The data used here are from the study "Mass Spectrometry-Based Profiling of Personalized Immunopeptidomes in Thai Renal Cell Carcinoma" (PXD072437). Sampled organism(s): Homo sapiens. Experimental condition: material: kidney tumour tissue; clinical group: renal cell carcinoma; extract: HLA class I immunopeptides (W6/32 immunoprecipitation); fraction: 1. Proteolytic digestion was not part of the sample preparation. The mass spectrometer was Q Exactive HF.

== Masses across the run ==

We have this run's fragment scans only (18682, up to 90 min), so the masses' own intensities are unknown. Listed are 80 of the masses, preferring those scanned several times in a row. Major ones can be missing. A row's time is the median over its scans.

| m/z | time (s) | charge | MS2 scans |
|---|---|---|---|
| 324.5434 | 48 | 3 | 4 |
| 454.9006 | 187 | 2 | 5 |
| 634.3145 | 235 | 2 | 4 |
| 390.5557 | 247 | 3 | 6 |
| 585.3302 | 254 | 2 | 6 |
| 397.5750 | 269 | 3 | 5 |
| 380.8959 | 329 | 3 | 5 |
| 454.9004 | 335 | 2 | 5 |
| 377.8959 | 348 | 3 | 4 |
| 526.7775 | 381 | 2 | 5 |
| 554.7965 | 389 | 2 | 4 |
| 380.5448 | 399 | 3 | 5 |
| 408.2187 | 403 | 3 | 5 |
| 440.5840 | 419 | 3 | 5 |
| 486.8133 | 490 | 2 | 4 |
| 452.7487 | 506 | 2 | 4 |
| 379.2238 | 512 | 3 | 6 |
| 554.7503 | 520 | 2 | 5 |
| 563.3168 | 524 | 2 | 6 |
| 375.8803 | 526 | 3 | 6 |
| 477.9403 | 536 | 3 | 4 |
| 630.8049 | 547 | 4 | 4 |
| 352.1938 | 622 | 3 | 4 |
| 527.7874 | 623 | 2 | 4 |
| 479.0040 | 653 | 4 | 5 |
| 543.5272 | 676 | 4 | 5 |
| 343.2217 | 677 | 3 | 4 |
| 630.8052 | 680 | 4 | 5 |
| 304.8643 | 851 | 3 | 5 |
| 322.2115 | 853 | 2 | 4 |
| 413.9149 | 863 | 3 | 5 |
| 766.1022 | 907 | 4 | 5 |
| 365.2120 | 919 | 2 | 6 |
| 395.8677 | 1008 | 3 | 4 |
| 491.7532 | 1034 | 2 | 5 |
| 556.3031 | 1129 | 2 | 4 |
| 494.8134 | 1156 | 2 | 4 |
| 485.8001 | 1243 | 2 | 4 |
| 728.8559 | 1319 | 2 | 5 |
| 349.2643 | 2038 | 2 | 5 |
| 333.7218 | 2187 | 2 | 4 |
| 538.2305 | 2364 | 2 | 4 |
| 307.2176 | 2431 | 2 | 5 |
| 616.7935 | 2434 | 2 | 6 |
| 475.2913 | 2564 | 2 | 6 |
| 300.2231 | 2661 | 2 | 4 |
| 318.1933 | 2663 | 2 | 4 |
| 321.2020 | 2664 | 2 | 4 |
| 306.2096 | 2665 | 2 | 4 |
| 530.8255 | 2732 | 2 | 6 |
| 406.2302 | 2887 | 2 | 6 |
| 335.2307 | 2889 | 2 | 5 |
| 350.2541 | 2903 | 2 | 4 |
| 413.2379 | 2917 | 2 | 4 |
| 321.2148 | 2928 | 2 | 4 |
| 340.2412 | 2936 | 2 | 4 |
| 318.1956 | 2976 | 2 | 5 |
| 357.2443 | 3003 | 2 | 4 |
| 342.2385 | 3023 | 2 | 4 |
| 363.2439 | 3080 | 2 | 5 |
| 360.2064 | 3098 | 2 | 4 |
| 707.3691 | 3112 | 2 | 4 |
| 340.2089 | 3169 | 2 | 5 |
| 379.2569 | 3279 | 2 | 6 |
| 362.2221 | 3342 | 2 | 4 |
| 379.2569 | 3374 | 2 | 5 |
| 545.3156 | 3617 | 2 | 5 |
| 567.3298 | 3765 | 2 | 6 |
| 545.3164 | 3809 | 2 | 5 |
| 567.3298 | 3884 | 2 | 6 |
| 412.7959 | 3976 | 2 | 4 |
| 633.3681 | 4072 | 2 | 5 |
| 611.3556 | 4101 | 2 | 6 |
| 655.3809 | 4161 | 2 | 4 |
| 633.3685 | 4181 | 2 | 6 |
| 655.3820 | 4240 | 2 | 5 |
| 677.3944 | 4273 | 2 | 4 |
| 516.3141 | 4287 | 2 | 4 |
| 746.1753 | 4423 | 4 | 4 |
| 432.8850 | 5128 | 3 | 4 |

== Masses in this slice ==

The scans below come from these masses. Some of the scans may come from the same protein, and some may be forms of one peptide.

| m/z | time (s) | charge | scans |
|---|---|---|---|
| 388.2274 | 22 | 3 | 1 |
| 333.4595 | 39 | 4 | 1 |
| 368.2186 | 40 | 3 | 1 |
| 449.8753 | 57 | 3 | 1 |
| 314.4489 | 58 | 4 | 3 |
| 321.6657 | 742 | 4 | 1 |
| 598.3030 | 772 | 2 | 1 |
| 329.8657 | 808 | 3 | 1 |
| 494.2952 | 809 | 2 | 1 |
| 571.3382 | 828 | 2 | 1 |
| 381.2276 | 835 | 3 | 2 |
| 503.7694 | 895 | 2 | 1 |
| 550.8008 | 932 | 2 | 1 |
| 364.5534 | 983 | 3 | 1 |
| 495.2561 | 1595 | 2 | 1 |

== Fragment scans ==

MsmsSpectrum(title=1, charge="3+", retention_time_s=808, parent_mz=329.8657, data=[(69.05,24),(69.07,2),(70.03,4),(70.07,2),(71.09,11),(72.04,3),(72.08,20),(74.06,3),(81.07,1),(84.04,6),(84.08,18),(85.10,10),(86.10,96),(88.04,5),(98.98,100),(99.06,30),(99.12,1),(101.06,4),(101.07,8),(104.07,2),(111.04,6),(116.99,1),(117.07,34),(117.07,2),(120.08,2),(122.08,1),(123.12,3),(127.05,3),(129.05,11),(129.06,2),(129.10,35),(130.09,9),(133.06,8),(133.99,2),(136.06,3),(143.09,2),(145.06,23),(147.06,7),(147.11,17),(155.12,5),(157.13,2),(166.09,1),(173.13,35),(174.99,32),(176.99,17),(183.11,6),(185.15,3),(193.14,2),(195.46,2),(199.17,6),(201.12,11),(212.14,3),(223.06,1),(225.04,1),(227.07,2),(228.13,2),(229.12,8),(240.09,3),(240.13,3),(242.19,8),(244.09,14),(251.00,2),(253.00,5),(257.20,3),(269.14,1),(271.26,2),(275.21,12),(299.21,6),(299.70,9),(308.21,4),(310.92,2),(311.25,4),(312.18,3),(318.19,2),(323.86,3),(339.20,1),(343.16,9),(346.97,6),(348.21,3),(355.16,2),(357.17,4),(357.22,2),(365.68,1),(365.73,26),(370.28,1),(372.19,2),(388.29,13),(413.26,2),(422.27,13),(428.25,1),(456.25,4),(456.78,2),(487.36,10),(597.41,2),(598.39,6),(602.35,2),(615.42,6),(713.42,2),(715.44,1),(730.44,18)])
Call: GSLDQVLKK (confidence 99%)
Protein: Dual specificity mitogen-activated protein kinase kinase 1 (MAP2K1, Q02750)
Peak identities: {"72.08": "imm. V", "74.06": "y1(2+)", "84.04": "imm. Q-17", "84.08": "imm. K-17", "86.10": "imm. L/I", "88.04": "imm. D", "101.07": "imm. Q", "117.07": "a2", "127.05": "b2-18", "129.10": "y1-18", "130.09": "y1-17", "145.06": "b2", "147.11": "y1", "240.13": "b3-18", "257.20": "y2-18", "275.21": "y2", "299.70": "y5-17(2+)", "308.21": "y5(2+)", "323.86": "precursor-18(3+)", "343.16": "int(DQV)", "355.16": "b4-18", "357.17": "int(LDQ)", "357.22": "y6-17(2+)", "365.73": "y6(2+)", "370.28": "y3-18", "388.29": "y3", "413.26": "y7-18(2+)", "422.27": "y7(2+)", "456.25": "int(LDQV)", "456.78": "y8-18(2+)", "487.36": "y4", "598.39": "y5-17", "615.42": "y5", "713.42": "y6-17", "730.44": "y6"}

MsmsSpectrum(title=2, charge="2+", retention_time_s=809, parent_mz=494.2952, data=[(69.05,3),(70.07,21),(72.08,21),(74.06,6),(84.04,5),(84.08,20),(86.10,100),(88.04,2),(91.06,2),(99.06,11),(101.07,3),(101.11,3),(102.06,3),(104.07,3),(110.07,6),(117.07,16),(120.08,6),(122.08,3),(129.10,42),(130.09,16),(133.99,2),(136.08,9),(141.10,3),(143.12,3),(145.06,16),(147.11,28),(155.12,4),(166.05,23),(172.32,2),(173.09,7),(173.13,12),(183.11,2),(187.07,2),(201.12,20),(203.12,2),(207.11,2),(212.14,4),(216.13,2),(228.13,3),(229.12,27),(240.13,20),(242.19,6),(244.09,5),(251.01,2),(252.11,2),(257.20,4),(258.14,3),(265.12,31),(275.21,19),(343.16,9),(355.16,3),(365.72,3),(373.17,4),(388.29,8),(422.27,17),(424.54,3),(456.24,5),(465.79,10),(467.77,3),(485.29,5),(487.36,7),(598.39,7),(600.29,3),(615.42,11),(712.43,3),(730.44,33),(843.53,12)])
Same neutral mass as scan 1, in a different charge state and at about the same time. Shared peaks include scan 1's y1, y2, y3, y4, y5, y6, y6(2+) and y7(2+).
Call: GSLDQVLKK (confidence 99%)
Protein: Dual specificity mitogen-activated protein kinase kinase 1 (MAP2K1, Q02750)
Peak identities: {"72.08": "imm. V", "84.04": "imm. Q-17", "84.08": "imm. K-17", "86.10": "imm. L/I", "88.04": "imm. D", "101.07": "imm. Q", "101.11": "imm. K", "117.07": "a2", "129.10": "y1-18", "130.09": "y1-17", "145.06": "b2", "147.11": "y1", "173.13": "int(SL-28)", "183.11": "int(SL-18)", "201.12": "int(SL)", "228.13": "int(QV)", "229.12": "int(LD)", "240.13": "b3-18", "242.19": "int(LK)", "244.09": "int(DQ)", "257.20": "y2-18", "258.14": "b3", "275.21": "y2", "343.16": "int(DQV)", "355.16": "b4-18", "365.72": "y6(2+)", "373.17": "b4", "388.29": "y3", "422.27": "y7(2+)", "456.24": "int(LDQV)", "465.79": "y8(2+)", "485.29": "precursor-18(2+)", "487.36": "y4", "598.39": "y5-17", "600.29": "b6", "615.42": "y5", "730.44": "y6", "843.53": "y7"}

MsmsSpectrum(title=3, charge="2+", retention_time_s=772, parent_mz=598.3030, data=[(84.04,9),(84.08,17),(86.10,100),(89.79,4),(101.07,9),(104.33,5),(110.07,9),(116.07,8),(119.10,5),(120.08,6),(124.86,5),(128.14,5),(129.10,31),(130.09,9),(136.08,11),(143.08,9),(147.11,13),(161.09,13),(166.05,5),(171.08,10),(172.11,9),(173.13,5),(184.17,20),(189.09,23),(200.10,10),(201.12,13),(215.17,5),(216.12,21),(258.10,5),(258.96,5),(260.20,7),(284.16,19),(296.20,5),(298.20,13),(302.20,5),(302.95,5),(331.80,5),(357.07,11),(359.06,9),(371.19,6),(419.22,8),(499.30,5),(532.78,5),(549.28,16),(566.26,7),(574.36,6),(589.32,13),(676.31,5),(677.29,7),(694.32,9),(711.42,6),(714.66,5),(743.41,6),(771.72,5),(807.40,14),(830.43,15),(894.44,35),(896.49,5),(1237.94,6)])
Call: STISLQM(+15.99)GTNK (confidence 99%)
Protein: Calponin-3 (CNN3, Q15417) (or a close relative)
Peak identities: {"84.04": "imm. Q-17", "84.08": "imm. K-17", "86.10": "imm. L/I", "101.07": "imm. Q", "129.10": "y1-18", "130.09": "y1-17", "147.11": "y1", "161.09": "a2", "171.08": "b2-18", "173.13": "int(IS-28)", "189.09": "b2", "201.12": "int(IS)", "284.16": "b3-18", "371.19": "b4-18", "419.22": "y4", "566.26": "y5", "676.31": "y6-18", "677.29": "y6-17", "694.32": "y6", "743.41": "y7-64", "807.40": "y7", "830.43": "y8-64", "894.44": "y8"}

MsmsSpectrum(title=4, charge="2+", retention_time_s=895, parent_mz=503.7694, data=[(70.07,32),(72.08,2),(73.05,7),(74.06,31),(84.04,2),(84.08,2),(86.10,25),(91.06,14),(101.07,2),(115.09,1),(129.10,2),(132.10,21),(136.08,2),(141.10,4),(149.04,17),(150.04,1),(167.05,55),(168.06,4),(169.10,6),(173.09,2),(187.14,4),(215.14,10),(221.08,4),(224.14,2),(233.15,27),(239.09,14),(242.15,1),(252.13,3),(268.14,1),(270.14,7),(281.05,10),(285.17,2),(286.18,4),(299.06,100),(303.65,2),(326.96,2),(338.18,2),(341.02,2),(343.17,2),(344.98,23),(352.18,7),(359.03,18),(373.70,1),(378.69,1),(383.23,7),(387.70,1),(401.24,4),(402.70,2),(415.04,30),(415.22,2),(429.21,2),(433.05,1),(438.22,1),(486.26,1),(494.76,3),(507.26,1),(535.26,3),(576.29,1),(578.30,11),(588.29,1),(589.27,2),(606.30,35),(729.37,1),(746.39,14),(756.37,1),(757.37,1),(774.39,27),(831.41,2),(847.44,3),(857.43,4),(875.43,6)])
Call: QRYSAPATL (confidence 99%)
Protein: PDZ and LIM domain protein 2 (PDLIM2, Q96JY6)
Peak identities: {"70.07": "imm. P", "74.06": "imm. T", "84.04": "imm. Q-17", "86.10": "imm. L/I", "101.07": "a1", "132.10": "y1", "136.08": "imm. Y", "215.14": "y2-18", "233.15": "y2", "252.13": "int(PAT-18)", "270.14": "int(PAT)", "285.17": "b2", "286.18": "y3-18", "303.65": "b5(2+)", "343.17": "b6-18(2+)", "352.18": "b6(2+)", "378.69": "b7-18(2+)", "383.23": "y4-18", "387.70": "b7(2+)", "401.24": "y4", "429.21": "b8-18(2+)", "438.22": "b8(2+)", "494.76": "precursor-18(2+)", "507.26": "a4", "535.26": "b4", "578.30": "a5", "588.29": "b5-18", "589.27": "b5-17", "606.30": "b5", "746.39": "a7", "756.37": "b7-18", "757.37": "b7-17", "774.39": "b7", "847.44": "a8", "857.43": "b8-18", "875.43": "b8"}

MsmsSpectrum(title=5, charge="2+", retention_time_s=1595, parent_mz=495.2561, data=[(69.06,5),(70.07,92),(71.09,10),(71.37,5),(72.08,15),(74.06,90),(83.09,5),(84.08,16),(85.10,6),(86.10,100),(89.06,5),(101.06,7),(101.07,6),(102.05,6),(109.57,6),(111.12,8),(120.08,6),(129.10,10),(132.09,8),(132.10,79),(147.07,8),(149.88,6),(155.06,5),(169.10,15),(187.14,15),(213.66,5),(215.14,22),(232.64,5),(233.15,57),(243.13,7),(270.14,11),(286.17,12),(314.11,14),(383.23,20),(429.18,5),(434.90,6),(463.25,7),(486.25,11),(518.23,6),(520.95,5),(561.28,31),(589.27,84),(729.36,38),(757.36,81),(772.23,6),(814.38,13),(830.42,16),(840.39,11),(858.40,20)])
Relative to scan 4, the neutral mass is about 17.03 Da lighter. Recurring here: that scan's y1 and y2. Moved by the same mass: that scan's b4 to 518.23, b5 to 589.27, b7 to 757.36, b8 to 858.40.
Call: (-17.03)-QRYSAPATL (confidence 98%)
Protein: PDZ and LIM domain protein 2 (PDLIM2, Q96JY6)
Peak identities: {"70.07": "imm. P", "74.06": "imm. T", "86.10": "imm. L/I", "101.07": "imm. Q", "132.10": "y1", "169.10": "int(AP)", "215.14": "y2-18", "233.15": "y2", "270.14": "int(PAT)", "286.17": "y3-18", "383.23": "y4-18", "486.25": "precursor-18(2+)", "518.23": "b4", "561.28": "a5", "589.27": "b5", "729.36": "a7", "757.36": "b7", "830.42": "a8", "840.39": "b8-18", "858.40": "b8"}

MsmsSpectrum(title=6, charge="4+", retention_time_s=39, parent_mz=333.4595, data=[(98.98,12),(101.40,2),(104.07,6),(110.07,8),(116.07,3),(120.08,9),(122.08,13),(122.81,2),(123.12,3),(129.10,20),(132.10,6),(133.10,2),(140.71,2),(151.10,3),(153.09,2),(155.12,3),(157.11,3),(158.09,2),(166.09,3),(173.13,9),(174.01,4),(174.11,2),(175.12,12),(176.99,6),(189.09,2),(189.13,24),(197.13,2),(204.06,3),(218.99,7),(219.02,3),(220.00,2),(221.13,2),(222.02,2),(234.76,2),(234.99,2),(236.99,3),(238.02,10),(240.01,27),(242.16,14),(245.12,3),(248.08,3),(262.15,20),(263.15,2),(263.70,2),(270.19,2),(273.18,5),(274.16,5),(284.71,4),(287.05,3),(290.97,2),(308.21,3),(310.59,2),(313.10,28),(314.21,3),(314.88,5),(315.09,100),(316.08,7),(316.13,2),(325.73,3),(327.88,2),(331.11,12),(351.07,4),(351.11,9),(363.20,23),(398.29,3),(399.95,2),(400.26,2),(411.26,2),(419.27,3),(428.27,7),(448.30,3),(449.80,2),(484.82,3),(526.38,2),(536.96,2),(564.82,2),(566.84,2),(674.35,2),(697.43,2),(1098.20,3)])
Call: RLKKLSELTSR (confidence 99%)
Protein: LIM and senescent cell antigen-like-containing domain protein 2 (LIMS2, Q7Z4I7)
Peak identities: {"157.11": "y1-18", "158.09": "y1-17", "175.12": "y1", "245.12": "y2-17", "262.15": "y2", "263.70": "b4(2+)", "270.19": "b2", "363.20": "y3", "398.29": "b3", "428.27": "b7(2+)", "484.82": "b8(2+)", "526.38": "b4", "674.35": "y6-18"}

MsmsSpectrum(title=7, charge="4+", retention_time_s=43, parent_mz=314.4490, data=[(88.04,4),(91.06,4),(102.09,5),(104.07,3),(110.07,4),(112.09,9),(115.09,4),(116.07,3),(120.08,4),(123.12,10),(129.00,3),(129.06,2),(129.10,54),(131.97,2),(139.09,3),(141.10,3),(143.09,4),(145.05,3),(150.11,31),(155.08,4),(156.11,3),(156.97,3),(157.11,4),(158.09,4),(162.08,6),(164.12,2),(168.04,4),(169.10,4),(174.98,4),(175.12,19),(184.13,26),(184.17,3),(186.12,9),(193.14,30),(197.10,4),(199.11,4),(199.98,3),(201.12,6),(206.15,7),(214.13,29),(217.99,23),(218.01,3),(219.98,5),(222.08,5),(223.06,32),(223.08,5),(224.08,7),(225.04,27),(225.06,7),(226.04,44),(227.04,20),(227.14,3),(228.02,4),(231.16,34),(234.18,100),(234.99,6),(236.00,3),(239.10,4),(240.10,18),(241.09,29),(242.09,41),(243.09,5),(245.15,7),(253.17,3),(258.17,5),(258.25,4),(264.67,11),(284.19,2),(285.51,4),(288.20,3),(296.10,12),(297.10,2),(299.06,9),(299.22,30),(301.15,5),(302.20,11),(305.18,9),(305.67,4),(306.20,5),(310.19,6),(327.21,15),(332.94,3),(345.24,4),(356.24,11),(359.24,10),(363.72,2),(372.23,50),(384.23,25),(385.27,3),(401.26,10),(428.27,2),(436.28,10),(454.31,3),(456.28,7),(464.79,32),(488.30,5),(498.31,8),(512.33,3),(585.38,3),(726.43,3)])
Call: RGIGKDIRALR (confidence 99%)
Protein: Apolipoprotein L1 (APOL1, O14791)
Peak identities: {"88.04": "imm. D", "112.09": "imm. R-17", "157.11": "y1-18", "158.09": "y1-17", "175.12": "y1", "197.10": "b2-17", "214.13": "b2", "258.17": "y4(2+)", "288.20": "y2", "299.22": "a3", "301.15": "int(GKD)", "305.18": "b6-18(2+)", "306.20": "y5-17(2+)", "310.19": "y8(3+)", "327.21": "b3", "356.24": "a4", "359.24": "y3", "363.72": "y6-17(2+)", "372.23": "y6(2+)", "384.23": "b4", "436.28": "y7(2+)", "454.31": "int(IRAL)", "456.28": "y8-17(2+)", "464.79": "y8(2+)", "498.31": "y4-17", "512.33": "b5", "726.43": "y6-17"}

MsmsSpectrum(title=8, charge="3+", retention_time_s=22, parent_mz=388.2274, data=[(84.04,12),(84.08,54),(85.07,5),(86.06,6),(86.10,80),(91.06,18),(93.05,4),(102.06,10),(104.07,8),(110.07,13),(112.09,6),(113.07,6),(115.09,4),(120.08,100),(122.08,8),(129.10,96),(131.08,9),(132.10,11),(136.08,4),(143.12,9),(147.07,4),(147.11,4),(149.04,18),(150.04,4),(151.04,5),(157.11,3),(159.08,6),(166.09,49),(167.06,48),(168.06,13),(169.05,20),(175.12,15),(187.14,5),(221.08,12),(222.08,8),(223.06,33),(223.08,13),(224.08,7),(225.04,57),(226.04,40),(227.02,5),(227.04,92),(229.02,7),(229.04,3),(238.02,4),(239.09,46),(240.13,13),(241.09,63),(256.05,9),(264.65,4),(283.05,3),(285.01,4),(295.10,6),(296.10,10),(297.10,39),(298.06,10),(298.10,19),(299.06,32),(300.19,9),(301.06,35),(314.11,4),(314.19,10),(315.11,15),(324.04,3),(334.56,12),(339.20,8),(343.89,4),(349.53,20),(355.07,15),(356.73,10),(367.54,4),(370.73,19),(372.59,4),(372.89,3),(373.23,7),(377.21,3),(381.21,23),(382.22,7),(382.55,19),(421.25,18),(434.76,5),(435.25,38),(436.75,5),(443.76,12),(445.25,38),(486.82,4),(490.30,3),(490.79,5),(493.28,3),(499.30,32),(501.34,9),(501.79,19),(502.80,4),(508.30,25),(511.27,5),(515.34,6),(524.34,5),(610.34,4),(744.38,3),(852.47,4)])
Call: RRSQVIEKF (confidence 99%)
Protein: Myosin phosphatase Rho-interacting protein (MPRIP, Q6WCQ1)
Peak identities: {"84.04": "imm. E-18", "84.08": "imm. K-17", "86.10": "imm. L/I", "102.06": "imm. E", "112.09": "imm. R-17", "120.08": "imm. F", "157.11": "b2(2+)", "166.09": "y1", "264.65": "b4(2+)", "314.19": "b5(2+)", "370.73": "b6(2+)", "382.22": "y6(2+)", "382.55": "precursor-17(3+)", "435.25": "b7(2+)", "490.30": "b8-18(2+)", "490.79": "b8-17(2+)", "499.30": "b8(2+)", "511.27": "b4-17", "610.34": "b5-17", "852.47": "b7-17"}

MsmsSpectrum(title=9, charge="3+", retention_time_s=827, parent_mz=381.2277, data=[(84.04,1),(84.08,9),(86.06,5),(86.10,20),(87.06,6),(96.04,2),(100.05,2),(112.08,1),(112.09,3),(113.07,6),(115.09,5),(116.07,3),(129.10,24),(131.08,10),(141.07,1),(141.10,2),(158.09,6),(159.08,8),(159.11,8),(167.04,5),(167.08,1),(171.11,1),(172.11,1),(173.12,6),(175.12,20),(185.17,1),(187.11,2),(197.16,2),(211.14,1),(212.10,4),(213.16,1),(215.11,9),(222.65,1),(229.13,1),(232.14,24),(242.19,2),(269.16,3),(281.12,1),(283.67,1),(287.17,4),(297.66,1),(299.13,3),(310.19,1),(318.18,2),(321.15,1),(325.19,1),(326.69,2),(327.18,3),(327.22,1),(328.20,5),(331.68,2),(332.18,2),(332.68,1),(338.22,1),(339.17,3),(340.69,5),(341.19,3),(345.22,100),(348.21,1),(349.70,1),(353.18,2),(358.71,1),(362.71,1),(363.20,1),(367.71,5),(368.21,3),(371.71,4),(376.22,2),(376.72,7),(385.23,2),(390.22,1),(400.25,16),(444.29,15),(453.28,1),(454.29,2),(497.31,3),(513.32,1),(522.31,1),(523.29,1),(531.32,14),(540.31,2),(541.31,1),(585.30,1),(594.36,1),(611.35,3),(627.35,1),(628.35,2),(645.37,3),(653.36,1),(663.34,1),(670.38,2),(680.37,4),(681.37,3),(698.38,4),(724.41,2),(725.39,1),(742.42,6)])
Call: GTKLPNSVLGR (confidence 99%)
Protein: EH domain-containing protein 2 (EHD2, Q9NZN4)
Peak identities: {"84.08": "imm. K-17", "86.10": "imm. L/I", "87.06": "imm. N", "112.09": "imm. R-17", "131.08": "a2", "141.07": "b2-18", "158.09": "y1-17", "159.08": "b2", "159.11": "int(SV-28)", "171.11": "int(LG)", "173.12": "y3(2+)", "175.12": "y1", "185.17": "int(VL-28)", "187.11": "int(SV)", "211.14": "int(LP)", "212.10": "int(PN)", "213.16": "int(VL)", "215.11": "y2-17", "222.65": "y4(2+)", "232.14": "y2", "242.19": "int(KL)", "269.16": "b3-18", "281.12": "int(PNS-18)", "287.17": "b3", "297.66": "b6-17(2+)", "299.13": "int(PNS)", "325.19": "int(LPN)", "328.20": "y3-17", "340.69": "b7-18(2+)", "345.22": "y3", "349.70": "b7(2+)", "362.71": "y7-18(2+)", "363.20": "y7-17(2+)", "371.71": "y7(2+)", "390.22": "b8-18(2+)", "400.25": "b4", "444.29": "y4", "453.28": "int(KLPN)", "497.31": "b5", "513.32": "y5-18", "531.32": "y5", "611.35": "b6", "627.35": "y6-18", "628.35": "y6-17", "645.37": "y6", "670.38": "a7", "680.37": "b7-18", "698.38": "b7", "724.41": "y7-18", "725.39": "y7-17", "742.42": "y7"}

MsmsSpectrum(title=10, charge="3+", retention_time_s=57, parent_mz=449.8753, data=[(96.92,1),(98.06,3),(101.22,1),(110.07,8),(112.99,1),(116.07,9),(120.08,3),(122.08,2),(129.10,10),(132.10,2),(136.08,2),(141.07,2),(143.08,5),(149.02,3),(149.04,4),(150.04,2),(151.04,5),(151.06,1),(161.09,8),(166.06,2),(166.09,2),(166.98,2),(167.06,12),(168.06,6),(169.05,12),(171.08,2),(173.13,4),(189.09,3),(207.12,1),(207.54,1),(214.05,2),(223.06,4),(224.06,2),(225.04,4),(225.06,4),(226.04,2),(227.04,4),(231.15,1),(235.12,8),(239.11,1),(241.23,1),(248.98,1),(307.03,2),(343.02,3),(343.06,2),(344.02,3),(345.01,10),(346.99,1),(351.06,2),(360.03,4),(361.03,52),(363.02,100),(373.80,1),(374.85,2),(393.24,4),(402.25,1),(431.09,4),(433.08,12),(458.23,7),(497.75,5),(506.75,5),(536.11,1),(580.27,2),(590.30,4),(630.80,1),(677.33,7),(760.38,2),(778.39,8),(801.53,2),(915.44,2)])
Call: STM(+15.99)PHTSGMNRL (confidence 99%)
Protein: Forkhead box protein O1 (FOXO1, Q12778)
Peak identities: {"110.07": "imm. H", "132.10": "y1", "161.09": "a2", "171.08": "b2-18", "189.09": "b2", "402.25": "y3", "458.23": "y8(2+)", "497.75": "y9-18(2+)", "506.75": "y9(2+)", "580.27": "y10(2+)", "590.30": "y5", "677.33": "y6", "760.38": "y7-18", "778.39": "y7", "915.44": "y8"}

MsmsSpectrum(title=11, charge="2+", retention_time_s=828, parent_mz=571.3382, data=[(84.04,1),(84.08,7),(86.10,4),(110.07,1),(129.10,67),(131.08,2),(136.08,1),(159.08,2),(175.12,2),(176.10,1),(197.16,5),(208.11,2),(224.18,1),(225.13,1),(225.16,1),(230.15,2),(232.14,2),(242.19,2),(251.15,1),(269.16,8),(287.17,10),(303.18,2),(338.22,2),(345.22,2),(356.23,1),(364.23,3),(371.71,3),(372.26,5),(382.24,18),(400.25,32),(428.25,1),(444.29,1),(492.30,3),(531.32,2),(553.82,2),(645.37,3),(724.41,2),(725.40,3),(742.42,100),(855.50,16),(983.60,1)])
The same neutral mass as scan 9, in a different charge state and at about the same time. Recurring here: scan 9's y1, y2, y3, y4, y5, y6, y7 and y7(2+).
Call: GTKLPNSVLGR (confidence 99%)
Protein: EH domain-containing protein 2 (EHD2, Q9NZN4)
Peak identities: {"84.08": "imm. K-17", "86.10": "imm. L/I", "131.08": "a2", "159.08": "b2", "175.12": "y1", "230.15": "int(TK)", "232.14": "y2", "242.19": "int(KL)", "269.16": "b3-18", "287.17": "b3", "345.22": "y3", "371.71": "y7(2+)", "372.26": "a4", "382.24": "b4-18", "400.25": "b4", "428.25": "y8(2+)", "444.29": "y4", "492.30": "y9(2+)", "531.32": "y5", "645.37": "y6", "724.41": "y7-18", "725.40": "y7-17", "742.42": "y7", "855.50": "y8", "983.60": "y9"}

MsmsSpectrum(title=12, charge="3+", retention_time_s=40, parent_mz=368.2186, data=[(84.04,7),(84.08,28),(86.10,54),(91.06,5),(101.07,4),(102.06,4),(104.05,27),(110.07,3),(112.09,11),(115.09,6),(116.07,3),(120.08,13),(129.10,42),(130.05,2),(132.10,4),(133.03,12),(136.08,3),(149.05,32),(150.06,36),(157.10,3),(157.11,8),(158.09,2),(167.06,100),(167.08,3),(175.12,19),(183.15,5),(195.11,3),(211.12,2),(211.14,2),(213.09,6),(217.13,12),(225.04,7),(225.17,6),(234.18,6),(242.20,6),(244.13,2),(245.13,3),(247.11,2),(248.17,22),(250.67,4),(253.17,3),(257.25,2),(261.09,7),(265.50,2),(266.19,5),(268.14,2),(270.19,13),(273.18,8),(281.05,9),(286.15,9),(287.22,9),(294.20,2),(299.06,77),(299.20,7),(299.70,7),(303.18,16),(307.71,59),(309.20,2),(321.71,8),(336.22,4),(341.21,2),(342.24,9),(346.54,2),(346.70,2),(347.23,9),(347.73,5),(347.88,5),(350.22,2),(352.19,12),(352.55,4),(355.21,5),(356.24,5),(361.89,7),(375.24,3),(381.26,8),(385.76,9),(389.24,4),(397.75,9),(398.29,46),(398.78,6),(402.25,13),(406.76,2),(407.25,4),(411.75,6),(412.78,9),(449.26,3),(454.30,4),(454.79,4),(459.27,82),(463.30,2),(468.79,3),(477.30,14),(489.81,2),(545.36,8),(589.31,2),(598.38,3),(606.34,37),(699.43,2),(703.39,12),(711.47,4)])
Call: ARKNKILEM (confidence 95%)
Protein: Histidine decarboxylase (HDC, P19113)
Peak identities: {"84.04": "imm. E-18", "84.08": "imm. K-17", "86.10": "imm. L/I", "102.06": "imm. E", "104.05": "imm. M", "112.09": "imm. R-17", "150.06": "y1", "211.12": "b2-17", "261.09": "y2-18", "299.70": "b5(2+)", "347.23": "b6-18(2+)", "347.73": "b6-17(2+)", "356.24": "b3", "412.78": "b7(2+)", "468.79": "b8-17(2+)", "477.30": "b8(2+)", "598.38": "b5", "711.47": "b6"}

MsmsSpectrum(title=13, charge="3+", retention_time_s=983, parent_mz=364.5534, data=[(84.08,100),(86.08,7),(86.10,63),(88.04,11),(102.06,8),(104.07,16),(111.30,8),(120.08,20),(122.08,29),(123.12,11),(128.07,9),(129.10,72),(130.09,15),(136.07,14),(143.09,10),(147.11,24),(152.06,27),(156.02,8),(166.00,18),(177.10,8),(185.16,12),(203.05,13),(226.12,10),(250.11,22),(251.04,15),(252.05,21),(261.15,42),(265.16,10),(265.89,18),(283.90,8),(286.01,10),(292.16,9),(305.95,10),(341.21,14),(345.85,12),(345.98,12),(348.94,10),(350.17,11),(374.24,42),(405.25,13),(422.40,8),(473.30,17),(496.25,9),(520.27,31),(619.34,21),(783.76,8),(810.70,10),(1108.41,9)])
Call: KYIDVVINK (confidence 99%)
Protein: KH domain-containing, RNA-binding, signal transduction-associated protein 3 (KHDRBS3, O75525)
Peak identities: {"84.08": "imm. K-17", "86.10": "imm. L/I", "88.04": "imm. D", "129.10": "y1-18", "130.09": "y1-17", "136.07": "imm. Y", "147.11": "y1", "261.15": "y2", "292.16": "b2", "374.24": "y3", "405.25": "b3", "473.30": "y4", "520.27": "b4", "619.34": "b5"}

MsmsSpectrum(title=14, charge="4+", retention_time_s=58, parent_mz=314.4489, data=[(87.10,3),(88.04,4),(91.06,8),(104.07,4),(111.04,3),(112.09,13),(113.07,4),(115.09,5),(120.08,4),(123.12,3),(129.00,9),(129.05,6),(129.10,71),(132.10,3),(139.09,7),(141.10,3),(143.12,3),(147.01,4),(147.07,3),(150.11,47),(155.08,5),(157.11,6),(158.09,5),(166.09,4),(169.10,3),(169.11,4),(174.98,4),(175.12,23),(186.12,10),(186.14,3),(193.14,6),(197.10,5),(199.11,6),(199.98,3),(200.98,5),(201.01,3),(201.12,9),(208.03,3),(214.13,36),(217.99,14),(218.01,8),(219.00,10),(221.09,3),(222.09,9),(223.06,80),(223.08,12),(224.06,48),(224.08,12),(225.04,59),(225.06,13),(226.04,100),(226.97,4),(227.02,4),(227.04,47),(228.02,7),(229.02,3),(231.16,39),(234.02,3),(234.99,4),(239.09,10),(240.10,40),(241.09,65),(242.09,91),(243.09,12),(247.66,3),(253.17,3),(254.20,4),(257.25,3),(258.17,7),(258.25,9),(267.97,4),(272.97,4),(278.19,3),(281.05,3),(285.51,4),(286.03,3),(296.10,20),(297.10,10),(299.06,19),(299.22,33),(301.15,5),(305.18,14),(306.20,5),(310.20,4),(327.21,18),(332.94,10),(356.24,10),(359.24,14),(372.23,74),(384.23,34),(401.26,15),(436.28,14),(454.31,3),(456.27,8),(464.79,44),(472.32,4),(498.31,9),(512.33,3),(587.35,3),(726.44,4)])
Same precursor as scan 7 and at about the same time. Shared peaks include scan 7's b5, y1, y3, y4(2+), y6(2+), y7(2+), y8(2+) and y8(3+).
Call: RGIGKDIRALR (confidence 99%)
Protein: Apolipoprotein L1 (APOL1, O14791)
Peak identities: {"88.04": "imm. D", "112.09": "imm. R-17", "157.11": "y1-18", "158.09": "y1-17", "175.12": "y1", "186.14": "a2", "197.10": "b2-17", "214.13": "b2", "247.66": "b5-18(2+)", "258.17": "y4(2+)", "299.22": "a3", "301.15": "int(GKD)", "305.18": "b6-18(2+)", "306.20": "y5-17(2+)", "310.20": "y8(3+)", "327.21": "b3", "356.24": "a4", "359.24": "y3", "372.23": "y6(2+)", "384.23": "b4", "436.28": "y7(2+)", "454.31": "int(IRAL)", "456.27": "y8-17(2+)", "464.79": "y8(2+)", "498.31": "y4-17", "512.33": "b5"}

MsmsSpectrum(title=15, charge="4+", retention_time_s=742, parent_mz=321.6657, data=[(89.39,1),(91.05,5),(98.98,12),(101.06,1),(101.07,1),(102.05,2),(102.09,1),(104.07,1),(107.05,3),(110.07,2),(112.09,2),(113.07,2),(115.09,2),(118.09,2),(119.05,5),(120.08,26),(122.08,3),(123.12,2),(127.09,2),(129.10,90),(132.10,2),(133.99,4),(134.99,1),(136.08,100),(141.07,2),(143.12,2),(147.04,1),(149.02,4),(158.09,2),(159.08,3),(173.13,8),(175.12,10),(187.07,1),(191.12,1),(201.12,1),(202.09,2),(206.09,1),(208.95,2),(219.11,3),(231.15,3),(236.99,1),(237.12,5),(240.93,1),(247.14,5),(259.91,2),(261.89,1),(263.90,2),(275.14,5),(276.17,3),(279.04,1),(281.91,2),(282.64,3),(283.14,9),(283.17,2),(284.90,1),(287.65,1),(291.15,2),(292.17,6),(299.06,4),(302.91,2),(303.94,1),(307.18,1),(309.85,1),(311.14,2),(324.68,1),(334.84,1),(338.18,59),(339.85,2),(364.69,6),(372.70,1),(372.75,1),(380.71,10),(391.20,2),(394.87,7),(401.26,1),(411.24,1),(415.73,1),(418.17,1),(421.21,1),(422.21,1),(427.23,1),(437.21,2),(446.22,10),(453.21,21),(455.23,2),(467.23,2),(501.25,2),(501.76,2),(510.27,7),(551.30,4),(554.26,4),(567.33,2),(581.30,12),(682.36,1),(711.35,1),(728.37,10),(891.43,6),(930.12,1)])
Call: TYKYFKDYR (confidence 99%)
Protein: Mitochondrial import inner membrane translocase subunit TIM50 (TIMM50, Q3ZCQ8)
Peak identities: {"112.09": "imm. R-17", "120.08": "imm. F", "136.08": "imm. Y", "158.09": "y1-17", "175.12": "y1", "237.12": "a2", "276.17": "int(FK)", "282.64": "y4-17(2+)", "283.14": "int(YF-28)", "291.15": "y4(2+)", "292.17": "int(YK)", "311.14": "int(YF)", "338.18": "y2", "364.69": "y5(2+)", "391.20": "int(FKD)", "394.87": "y8(3+)", "437.21": "y6-18(2+)", "446.22": "y6(2+)", "453.21": "y3", "455.23": "int(YKY)", "501.76": "y7-17(2+)", "510.27": "y7(2+)", "554.26": "int(YFKD)", "567.33": "int(KYFK)", "581.30": "y4", "728.37": "y5", "891.43": "y6"}

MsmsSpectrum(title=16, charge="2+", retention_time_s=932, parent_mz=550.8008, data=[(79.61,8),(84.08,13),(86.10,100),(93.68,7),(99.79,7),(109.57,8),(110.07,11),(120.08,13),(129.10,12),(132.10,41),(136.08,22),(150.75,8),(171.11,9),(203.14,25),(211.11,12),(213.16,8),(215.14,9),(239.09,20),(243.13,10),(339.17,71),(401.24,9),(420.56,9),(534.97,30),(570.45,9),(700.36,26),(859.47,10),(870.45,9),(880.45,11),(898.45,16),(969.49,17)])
Call: IEERTAPTAL (confidence 90%)
Protein: Multiple PDZ domain protein (MPDZ, O75970)
Peak identities: {"86.10": "imm. L/I", "132.10": "y1", "203.14": "y2", "215.14": "a2", "243.13": "b2", "401.24": "y4", "700.36": "b6", "880.45": "b8-18", "898.45": "b8", "969.49": "b9"}

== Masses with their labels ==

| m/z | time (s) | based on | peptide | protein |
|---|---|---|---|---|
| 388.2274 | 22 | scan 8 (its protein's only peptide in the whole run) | RRSQVIEKF | MPRIP (rests on one peptide) |
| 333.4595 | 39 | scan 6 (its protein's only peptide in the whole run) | RLKKLSELTSR | LIMS2 (rests on one peptide) |
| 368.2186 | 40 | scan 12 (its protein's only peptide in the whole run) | ARKNKILEM | HDC (rests on one peptide) |
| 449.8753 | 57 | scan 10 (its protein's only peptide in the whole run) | STM(+15.99)PHTSGMNRL | FOXO1 (rests on one peptide) |
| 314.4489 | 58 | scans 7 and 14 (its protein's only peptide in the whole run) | RGIGKDIRALR | APOL1 (rests on one peptide) |
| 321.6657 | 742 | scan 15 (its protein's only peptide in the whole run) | TYKYFKDYR | TIMM50 (rests on one peptide) |
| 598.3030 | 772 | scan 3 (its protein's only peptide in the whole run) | STISLQM(+15.99)GTNK | CNN3 (or a close relative) (rests on one peptide) |
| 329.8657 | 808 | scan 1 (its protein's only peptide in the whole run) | GSLDQVLKK | MAP2K1 (rests on one peptide) |
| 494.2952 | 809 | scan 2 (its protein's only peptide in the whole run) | GSLDQVLKK | MAP2K1 (rests on one peptide) |
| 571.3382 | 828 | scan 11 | GTKLPNSVLGR | EHD2 |
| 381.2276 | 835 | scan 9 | GTKLPNSVLGR | EHD2 |
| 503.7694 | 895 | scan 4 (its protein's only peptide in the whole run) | QRYSAPATL | PDLIM2 (rests on one peptide) |
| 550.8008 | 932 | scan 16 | IEERTAPTAL | MPDZ |
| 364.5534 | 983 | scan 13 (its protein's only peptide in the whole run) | KYIDVVINK | KHDRBS3 (rests on one peptide) |
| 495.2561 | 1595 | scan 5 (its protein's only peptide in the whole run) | (-17.03)-QRYSAPATL | PDLIM2 (rests on one peptide) |